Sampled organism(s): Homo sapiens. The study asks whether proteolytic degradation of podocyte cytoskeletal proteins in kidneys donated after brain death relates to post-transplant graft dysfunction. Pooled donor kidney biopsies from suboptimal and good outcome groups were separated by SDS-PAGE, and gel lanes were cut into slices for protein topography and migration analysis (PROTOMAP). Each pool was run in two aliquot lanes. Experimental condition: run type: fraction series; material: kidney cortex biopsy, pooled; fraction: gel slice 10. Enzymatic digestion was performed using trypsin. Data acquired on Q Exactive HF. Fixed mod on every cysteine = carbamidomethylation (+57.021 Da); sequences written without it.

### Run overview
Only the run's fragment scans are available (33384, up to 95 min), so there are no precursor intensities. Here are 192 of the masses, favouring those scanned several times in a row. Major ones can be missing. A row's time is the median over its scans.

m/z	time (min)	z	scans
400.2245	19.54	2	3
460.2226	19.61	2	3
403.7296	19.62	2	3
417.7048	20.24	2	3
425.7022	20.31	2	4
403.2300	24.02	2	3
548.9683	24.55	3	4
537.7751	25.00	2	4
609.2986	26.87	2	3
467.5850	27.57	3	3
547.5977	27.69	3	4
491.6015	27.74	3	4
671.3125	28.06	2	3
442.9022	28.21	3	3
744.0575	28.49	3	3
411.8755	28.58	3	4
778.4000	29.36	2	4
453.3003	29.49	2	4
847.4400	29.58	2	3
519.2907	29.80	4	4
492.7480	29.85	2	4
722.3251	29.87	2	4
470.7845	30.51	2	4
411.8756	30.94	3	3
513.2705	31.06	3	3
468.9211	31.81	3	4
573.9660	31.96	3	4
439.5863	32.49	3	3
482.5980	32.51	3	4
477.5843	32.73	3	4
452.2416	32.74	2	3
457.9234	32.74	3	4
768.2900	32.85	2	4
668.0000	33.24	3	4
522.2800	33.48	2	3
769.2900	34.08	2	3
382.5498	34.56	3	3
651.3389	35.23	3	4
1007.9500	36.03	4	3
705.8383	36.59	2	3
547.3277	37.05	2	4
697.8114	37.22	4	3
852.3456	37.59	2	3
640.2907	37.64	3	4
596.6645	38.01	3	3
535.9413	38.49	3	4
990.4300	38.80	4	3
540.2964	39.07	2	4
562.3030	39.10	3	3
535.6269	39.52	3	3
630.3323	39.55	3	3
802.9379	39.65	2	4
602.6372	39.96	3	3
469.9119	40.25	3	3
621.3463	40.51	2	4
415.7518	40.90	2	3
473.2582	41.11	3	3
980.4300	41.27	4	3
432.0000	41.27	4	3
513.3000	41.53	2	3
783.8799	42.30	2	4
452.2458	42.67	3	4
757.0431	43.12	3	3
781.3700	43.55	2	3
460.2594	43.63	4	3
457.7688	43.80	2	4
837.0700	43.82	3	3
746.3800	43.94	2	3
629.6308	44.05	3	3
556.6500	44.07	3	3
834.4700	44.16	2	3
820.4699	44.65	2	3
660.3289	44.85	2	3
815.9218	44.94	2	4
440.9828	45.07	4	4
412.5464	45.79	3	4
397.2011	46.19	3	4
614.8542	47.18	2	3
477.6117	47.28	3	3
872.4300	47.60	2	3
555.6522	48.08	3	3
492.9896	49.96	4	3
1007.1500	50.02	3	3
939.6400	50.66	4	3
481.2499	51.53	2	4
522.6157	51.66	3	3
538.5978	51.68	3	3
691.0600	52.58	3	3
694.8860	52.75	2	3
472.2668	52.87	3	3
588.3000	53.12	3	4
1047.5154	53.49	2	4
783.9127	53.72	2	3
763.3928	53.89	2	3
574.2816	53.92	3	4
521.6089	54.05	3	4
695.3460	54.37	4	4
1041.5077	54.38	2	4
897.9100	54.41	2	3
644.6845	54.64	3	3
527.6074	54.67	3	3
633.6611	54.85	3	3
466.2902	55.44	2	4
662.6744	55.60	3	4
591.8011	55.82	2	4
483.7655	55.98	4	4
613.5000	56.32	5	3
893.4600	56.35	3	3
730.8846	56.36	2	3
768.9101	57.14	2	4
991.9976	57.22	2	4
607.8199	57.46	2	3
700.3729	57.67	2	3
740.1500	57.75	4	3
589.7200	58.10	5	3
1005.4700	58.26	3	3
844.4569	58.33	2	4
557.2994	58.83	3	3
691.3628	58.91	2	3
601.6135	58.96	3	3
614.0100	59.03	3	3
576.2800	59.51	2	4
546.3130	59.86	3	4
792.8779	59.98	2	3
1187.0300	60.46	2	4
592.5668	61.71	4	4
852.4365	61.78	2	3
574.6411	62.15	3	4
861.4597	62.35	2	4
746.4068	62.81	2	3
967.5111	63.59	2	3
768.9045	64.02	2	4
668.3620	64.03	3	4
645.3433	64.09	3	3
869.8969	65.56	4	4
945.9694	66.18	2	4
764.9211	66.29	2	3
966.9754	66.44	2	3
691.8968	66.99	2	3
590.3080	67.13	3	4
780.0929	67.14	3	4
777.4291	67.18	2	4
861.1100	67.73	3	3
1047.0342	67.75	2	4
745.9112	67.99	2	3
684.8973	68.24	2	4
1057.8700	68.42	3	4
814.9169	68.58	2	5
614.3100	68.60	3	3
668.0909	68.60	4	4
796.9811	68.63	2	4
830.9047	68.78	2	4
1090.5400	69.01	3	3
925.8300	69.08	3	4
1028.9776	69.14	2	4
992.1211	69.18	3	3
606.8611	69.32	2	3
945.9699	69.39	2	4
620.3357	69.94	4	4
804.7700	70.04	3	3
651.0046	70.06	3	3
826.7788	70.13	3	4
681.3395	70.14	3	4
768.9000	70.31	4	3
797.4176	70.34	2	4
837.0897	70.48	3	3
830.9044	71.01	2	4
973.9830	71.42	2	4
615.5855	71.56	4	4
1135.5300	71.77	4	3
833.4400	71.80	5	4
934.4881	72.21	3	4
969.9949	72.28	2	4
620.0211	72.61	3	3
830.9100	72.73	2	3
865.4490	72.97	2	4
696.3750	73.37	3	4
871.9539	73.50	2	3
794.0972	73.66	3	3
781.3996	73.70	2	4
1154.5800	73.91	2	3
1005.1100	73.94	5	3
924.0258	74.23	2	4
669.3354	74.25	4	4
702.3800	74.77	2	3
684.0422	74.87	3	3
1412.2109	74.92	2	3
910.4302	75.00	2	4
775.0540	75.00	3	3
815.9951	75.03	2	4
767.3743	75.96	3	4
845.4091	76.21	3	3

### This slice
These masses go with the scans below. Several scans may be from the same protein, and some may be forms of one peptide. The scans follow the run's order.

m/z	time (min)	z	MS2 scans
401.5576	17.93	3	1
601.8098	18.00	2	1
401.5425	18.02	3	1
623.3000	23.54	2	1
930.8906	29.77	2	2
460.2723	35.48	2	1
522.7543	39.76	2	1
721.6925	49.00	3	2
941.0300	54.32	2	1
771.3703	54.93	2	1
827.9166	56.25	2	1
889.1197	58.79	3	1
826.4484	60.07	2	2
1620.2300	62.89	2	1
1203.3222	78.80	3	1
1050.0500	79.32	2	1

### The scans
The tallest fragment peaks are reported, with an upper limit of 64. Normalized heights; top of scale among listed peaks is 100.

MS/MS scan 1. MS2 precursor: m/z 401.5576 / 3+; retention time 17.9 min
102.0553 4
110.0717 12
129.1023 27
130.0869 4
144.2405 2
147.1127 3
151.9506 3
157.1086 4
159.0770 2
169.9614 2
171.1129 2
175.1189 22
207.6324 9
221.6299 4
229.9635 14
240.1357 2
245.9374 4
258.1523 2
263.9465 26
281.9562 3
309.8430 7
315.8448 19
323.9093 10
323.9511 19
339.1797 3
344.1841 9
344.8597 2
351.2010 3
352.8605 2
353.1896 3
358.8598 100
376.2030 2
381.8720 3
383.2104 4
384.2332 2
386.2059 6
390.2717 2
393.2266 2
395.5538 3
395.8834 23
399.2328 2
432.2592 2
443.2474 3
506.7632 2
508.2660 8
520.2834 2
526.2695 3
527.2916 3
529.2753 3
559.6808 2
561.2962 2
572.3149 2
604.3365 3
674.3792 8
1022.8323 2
Annotated peaks: 175.12 y1 +R, 157.11 b2(2+) +RR, 207.63 b3(2+) +T, 344.18 b6(2+) +SAD, 399.23 y3-H2O, 386.21 y7-H2O(2+), 395.55 p-H2O(3+), 395.88 p-NH3(3+), 102.06 immonium E
Top candidate: RRTSADVEIR, probability 55%; VAGMLGLREEK, probability 10%

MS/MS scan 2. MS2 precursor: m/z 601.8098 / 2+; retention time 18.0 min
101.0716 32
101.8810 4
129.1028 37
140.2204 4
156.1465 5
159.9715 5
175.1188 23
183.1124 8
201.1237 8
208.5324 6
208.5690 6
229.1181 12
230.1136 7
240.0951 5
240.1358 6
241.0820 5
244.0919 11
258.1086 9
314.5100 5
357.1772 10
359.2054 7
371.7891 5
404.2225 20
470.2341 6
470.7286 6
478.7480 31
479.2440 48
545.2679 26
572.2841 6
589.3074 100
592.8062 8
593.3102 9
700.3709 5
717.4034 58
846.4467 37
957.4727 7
Annotated peaks: 175.12 y1 +R, 404.22 y3 +TQ, 589.31 y5 +GQ, 717.40 y6 +K, 359.21 y6(2+), 846.45 y7 +E, 545.27 y9(2+) +DQ, 229.12 b2 +LD, 357.18 b3 +Q, 572.28 y5-NH3, 700.37 y6-NH3, 957.47 y8-NH3, 478.75 y8-H2O(2+), 479.24 y8-NH3(2+), 201.12 a2, 592.81 p-H2O(2+), 230.11 internal-QT, 244.09 internal-DQ, 258.11 internal-QE, 101.07 immonium Q, 593.31 p-H2O(2+) iso1
Top candidate: LDQEKGQTQR, probability 99%

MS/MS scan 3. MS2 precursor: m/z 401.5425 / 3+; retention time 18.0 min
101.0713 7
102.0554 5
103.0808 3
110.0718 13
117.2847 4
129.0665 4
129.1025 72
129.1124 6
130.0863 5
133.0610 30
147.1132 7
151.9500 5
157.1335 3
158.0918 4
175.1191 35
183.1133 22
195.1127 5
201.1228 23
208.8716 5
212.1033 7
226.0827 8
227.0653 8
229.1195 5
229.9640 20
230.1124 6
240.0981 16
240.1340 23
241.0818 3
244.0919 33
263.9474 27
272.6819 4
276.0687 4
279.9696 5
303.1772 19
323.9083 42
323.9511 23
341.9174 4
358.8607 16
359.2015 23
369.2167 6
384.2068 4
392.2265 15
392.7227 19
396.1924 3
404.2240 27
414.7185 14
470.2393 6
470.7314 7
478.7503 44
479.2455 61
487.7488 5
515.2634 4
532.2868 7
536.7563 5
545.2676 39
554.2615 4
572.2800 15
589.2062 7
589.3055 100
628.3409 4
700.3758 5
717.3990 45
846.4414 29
Same neutral mass as scan 2, at another charge and at about the same time. The peaks in common include scan 2's b2, y1, y3, y5, y6, y6(2+), y7 and y9(2+).
Annotated peaks: 175.12 y1 +R, 303.18 y2 +Q, 404.22 y3 +T, 532.29 y4 +Q, 589.31 y5 +G, 717.40 y6 +K, 359.20 y6(2+), 846.44 y7 +E, 487.75 y8(2+) +Q, 545.27 y9(2+) +D, 229.12 b2 +LD, 158.09 y1-NH3, 515.26 y4-NH3, 572.28 y5-NH3, 700.38 y6-NH3, 414.72 y7-H2O(2+), 478.75 y8-H2O(2+), 479.25 y8-NH3(2+), 536.76 y9-NH3(2+), 201.12 a2, 212.10 internal-QT-H2O, 230.11 internal-QT, 244.09 internal-DQ, 101.07 immonium Q, 102.06 immonium E, 129.11 immonium R
Top candidate: LDQEKGQTQR, probability 99%

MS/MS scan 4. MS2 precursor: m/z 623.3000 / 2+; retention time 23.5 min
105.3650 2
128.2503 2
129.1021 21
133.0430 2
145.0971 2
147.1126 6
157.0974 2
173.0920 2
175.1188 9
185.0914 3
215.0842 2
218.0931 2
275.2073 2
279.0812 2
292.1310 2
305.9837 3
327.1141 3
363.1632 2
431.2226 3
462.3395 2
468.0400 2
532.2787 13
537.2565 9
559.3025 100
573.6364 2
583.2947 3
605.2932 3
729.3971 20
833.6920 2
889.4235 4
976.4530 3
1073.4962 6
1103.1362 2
Annotated peaks: 147.11 y1 +K, 275.21 y2 +K, 729.40 y6, 889.42 y7 +C, 976.45 y8 +S, 1073.50 y9 +P, 537.26 y9(2+), 173.09 b2 +AT, 129.10 y1-H2O, 145.10 a2, 133.04 immonium C(cam)
Top candidate: ATPSCPPEMKK, probability 99%

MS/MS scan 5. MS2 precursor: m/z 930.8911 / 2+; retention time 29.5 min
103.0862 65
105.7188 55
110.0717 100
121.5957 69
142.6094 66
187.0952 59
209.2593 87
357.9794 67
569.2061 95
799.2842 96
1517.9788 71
Annotated peaks: 569.21 b4, 799.28 b6 +TE, 110.07 immonium H
Top candidate: [+42.0106]-MEEHTEAGSAPEM[+15.9949]GAQK, probability 60%

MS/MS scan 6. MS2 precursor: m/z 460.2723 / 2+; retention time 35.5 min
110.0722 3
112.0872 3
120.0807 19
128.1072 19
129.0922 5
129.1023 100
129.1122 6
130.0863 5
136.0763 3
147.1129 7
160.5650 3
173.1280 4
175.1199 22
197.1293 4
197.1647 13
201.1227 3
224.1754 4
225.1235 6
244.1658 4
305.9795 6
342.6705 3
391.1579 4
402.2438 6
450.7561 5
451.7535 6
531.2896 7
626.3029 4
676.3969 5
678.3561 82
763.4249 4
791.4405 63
Annotated peaks: 175.12 y1 +R, 402.24 y3 +NL, 531.29 y4 +E, 678.36 y5 +F, 791.44 y6 +L, 224.18 b2-H2O, 451.75 p-NH3(2+), 391.16 internal-FEN, 112.09 immonium R-NH3, 120.08 immonium F, 129.11 immonium R
Top candidate: KLFENLR, probability 99%

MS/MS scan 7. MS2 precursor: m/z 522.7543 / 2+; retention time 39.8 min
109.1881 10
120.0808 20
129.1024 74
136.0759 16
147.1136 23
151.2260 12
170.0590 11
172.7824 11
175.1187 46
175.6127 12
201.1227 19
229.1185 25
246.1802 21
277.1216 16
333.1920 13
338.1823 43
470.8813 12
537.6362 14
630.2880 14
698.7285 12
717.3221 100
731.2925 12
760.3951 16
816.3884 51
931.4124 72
Annotated peaks: 175.12 y1 +R, 338.18 y2 +Y, 630.29 y4 +YE, 717.32 y5 +S, 816.39 y6 +V, 931.41 y7 +D, 229.12 b2 +ID, 201.12 a2, 136.08 immonium Y
Top candidate: IDVSYEYR, probability 99%

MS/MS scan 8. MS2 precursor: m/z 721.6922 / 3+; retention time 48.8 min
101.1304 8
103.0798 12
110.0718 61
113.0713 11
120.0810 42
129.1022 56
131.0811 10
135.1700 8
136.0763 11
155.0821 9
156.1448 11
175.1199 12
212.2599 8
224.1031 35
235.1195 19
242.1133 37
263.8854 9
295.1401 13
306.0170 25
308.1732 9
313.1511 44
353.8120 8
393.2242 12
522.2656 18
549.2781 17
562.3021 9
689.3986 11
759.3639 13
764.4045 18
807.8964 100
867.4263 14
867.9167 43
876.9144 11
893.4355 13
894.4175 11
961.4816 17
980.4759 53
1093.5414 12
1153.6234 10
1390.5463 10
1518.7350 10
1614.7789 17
Annotated peaks: none
Top candidate: not identified

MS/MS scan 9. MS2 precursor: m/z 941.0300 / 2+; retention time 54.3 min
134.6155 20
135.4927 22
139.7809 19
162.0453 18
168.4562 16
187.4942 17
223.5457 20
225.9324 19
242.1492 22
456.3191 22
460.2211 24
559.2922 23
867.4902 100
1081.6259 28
Annotated peaks: 456.32 y4, 867.49 y8, 1081.63 y10 +TL, 242.15 b2 +LQ, 460.22 internal-QPAY
Top candidate: LQPAYQVTLPGQEPIVK, probability 90%

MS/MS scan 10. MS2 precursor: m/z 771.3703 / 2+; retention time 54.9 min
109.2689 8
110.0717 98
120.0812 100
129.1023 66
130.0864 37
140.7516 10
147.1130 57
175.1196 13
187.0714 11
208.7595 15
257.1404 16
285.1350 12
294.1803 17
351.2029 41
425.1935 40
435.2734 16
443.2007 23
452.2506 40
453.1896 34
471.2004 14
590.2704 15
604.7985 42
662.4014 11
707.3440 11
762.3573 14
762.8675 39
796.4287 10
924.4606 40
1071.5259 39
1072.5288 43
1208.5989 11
Annotated peaks: 147.11 y1 +K, 294.18 y2 +F, 351.20 y3 +G, 452.25 y4 +T, 924.46 y8, 1071.53 y9 +F, 1208.60 y10 +H, 604.80 y10(2+), 187.07 b2 +EG, 471.20 b4 +FH, 129.10 y1-H2O, 130.09 y1-NH3, 453.19 b4-H2O, 443.20 a4, 762.36 p-H2O(2+), 762.87 p-NH3(2+), 257.14 internal-FH-CO, 285.14 internal-FH, 110.07 immonium H, 120.08 immonium F, 1072.53 y9 iso1
Top candidate: EGFHFEETLTGFK, probability 99%

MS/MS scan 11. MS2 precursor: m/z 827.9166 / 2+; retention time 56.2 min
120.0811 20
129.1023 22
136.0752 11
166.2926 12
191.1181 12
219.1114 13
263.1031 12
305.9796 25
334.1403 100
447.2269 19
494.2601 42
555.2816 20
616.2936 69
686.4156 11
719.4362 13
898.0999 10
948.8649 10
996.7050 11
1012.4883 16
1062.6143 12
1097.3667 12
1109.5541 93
Annotated peaks: 616.29 y5, 1012.49 y9, 1109.55 y10 +P, 555.28 y10(2+), 219.11 b2 +AF, 334.14 b3 +D, 447.23 b4 +L, 191.12 a2, 263.10 internal-FD, 494.26 internal-PPEAV, 120.08 immonium F
Top candidate: AFDLVPPEAVPEQKD, probability 90%

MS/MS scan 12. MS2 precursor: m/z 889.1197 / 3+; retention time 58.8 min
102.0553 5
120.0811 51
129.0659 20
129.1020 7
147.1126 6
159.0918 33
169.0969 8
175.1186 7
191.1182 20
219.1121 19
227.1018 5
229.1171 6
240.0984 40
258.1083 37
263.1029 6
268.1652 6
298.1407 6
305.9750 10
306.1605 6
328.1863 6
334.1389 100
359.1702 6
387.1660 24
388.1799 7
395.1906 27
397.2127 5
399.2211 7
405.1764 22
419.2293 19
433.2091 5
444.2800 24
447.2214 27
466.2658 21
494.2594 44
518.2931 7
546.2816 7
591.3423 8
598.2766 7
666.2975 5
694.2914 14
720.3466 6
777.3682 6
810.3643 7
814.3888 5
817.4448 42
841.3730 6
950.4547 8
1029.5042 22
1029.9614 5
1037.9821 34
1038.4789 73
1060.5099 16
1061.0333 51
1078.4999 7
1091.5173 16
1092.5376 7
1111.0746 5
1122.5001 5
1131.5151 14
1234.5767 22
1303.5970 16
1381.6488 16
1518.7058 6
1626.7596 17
Against scan 11, the neutral mass is about 1010.52 Da heavier. Shared peaks include scan 11's b2, b3 and b4.
Annotated peaks: 147.11 y1 +K, 444.28 y4 +PTV, 591.34 y5 +F, 817.44 y7 +PE, 1060.51 y19(2+), 219.11 b2 +AF, 334.14 b3 +D, 447.22 b4 +L, 546.28 b5 +V, 1037.98 b19(2+), 129.10 y1-H2O, 1029.50 b19-NH3(2+), 191.12 a2, 419.23 a4, 518.29 a5, 268.17 internal-AVP, 298.14 internal-PEA, 328.19 internal-DLV, 395.19 internal-PPEA, 494.26 internal-PPEAV, 598.28 internal-PEQKD, 102.06 immonium E, 120.08 immonium F, 1038.48 b19(2+) iso1
Top candidate: AFDLVPPEAVPEQKDPDPEFPTVK, probability 90%

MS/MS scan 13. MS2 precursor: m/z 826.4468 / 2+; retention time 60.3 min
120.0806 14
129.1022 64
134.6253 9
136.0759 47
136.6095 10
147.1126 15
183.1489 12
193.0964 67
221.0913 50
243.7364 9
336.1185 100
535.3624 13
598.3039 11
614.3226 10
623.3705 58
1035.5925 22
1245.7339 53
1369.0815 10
Annotated peaks: 147.11 y1 +K, 535.36 y4 +LFK, 1035.59 y8, 1245.73 y10 +PL, 623.37 y10(2+), 221.09 b2 +GY, 336.12 b3 +D, 129.10 y1-H2O, 193.10 a2, 598.30 internal-PLCNL, 120.08 immonium F, 136.08 immonium Y
Top candidate: GYDAPLCNLLLFKK, probability 90%

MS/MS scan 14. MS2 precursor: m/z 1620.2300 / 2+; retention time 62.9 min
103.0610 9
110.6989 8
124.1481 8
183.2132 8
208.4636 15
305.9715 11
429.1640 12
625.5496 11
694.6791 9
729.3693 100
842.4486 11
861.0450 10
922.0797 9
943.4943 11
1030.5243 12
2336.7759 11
Annotated peaks: 729.37 y6, 842.45 y7 +L, 943.49 y8 +T, 1030.52 y9 +S, 429.16 b4
Top candidate: TPDDFLNSVDEMDTGDTINQSTLPSQQNR selected as M+1, probability 50%

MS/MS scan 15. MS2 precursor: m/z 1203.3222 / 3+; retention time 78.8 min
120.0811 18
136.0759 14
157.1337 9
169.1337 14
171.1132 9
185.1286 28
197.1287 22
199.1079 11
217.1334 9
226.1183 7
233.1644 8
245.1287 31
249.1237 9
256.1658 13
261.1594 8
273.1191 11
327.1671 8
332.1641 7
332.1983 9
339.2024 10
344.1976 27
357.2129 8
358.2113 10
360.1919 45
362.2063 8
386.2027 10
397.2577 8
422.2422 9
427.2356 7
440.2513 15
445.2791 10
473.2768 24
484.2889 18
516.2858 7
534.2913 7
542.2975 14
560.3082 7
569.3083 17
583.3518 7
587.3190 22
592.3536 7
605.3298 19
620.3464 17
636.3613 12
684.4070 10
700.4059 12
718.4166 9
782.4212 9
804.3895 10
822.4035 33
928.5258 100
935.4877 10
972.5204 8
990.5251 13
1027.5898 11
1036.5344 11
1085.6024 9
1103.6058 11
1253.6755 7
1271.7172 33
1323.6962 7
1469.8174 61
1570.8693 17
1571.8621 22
Annotated peaks: 397.26 y3 +HLK, 484.29 y4 +S, 583.35 y5 +V, 684.41 y6 +T, 928.53 y8 +PF, 1027.59 y9 +V, 1271.72 y11 +PF, 636.36 y11(2+), 1469.82 y13 +PT, 1570.87 y14 +T, 185.13 b2 +LA, 256.17 b3 +A, 357.21 b4 +T, 605.33 b6 +TF, 718.42 b7 +I, 990.53 b10 +SQG, 1103.61 b11 +I, 339.20 b4-H2O, 440.25 b5-H2O, 587.32 b6-H2O, 700.41 b7-H2O, 972.52 b10-H2O, 1085.60 b11-H2O, 157.13 a2, 169.13 internal-PV-CO, 171.11 internal-GI, 197.13 internal-PV, 199.11 internal-TP, 217.13 internal-PF-CO, 233.16 internal-FI-CO, 245.13 internal-PF, 249.12 internal-TF, 261.16 internal-FI, 273.12 internal-SQG, 344.20 internal-PFV, 360.19 internal-PVY, 362.21 internal-TFI, 386.20 internal-ISQG, 473.28 internal-IPVY, 542.30 internal-PTPFV, 620.35 internal-PVYLF, 120.08 immonium F, 136.08 immonium Y, 1571.86 y14 iso1
Top candidate: LAATTFISQGIPVYLFSDITPTPFVPFTVSHLK, probability 99%

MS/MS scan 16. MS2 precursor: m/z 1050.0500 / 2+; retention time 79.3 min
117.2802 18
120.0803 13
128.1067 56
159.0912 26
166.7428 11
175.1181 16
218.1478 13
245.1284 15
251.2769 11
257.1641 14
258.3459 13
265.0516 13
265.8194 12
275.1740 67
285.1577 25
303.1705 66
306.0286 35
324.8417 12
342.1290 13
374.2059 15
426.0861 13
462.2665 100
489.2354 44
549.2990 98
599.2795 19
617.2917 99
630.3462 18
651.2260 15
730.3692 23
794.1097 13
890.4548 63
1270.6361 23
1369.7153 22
Annotated peaks: 218.15 y2 +AK, 462.27 y4 +PF, 549.30 y5 +S, 1270.64 y11, 1369.72 y12 +V, 303.17 b2 +[+42.0106]-LF, 374.21 b3 +A, 489.24 b4 +D, 617.29 b6 +AG, 730.37 b7 +L, 890.45 y17-NH3(2+), 285.16 b2-H2O, 599.28 b6-H2O, 128.11 a1, 275.17 a2, 245.13 internal-PF, 120.08 immonium F
Top candidate: [+42.0106]-LFADAGLVCITSFISPFAK, probability 85%

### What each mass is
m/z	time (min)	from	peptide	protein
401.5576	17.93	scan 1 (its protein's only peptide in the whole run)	RRTSADVEIR (uncertain)	SRCAP, if the peptide is right (rests on one peptide)
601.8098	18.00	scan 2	LDQEKGQTQR	RHOT2
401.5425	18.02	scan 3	LDQEKGQTQR	RHOT2
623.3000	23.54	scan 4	ATPSCPPEMKK	TMEM214
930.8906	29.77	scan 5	[+42.0106]-MEEHTEAGSAPEM[+15.9949]GAQK (uncertain)	SLC5A2, if the peptide is right
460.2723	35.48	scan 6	KLFENLR	PGM2
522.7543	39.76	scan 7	IDVSYEYR	RFTN1
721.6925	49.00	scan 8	no label	-
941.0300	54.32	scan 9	LQPAYQVTLPGQEPIVK	EIF2D
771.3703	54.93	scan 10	EGFHFEETLTGFK	PGM2
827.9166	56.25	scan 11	AFDLVPPEAVPEQKD	PGM2
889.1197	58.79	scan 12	AFDLVPPEAVPEQKDPDPEFPTVK	PGM2
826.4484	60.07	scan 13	GYDAPLCNLLLFKK	ACSL4
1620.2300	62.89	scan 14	TPDDFLNSVDEMDTGDTINQSTLPSQQNR selected as M+1 (uncertain)	YAP1, if the peptide is right
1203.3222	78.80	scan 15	LAATTFISQGIPVYLFSDITPTPFVPFTVSHLK	PGM2
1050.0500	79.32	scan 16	[+42.0106]-LFADAGLVCITSFISPFAK	PAPSS2

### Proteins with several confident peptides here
- Scans 6, 10, 11, 12 and 15: 5 peptides of Phosphopentomutase (PGM2, Q96G03). These scans cover residues 123-155, 269-292, 391-403 and 492-498 of its 612 residues.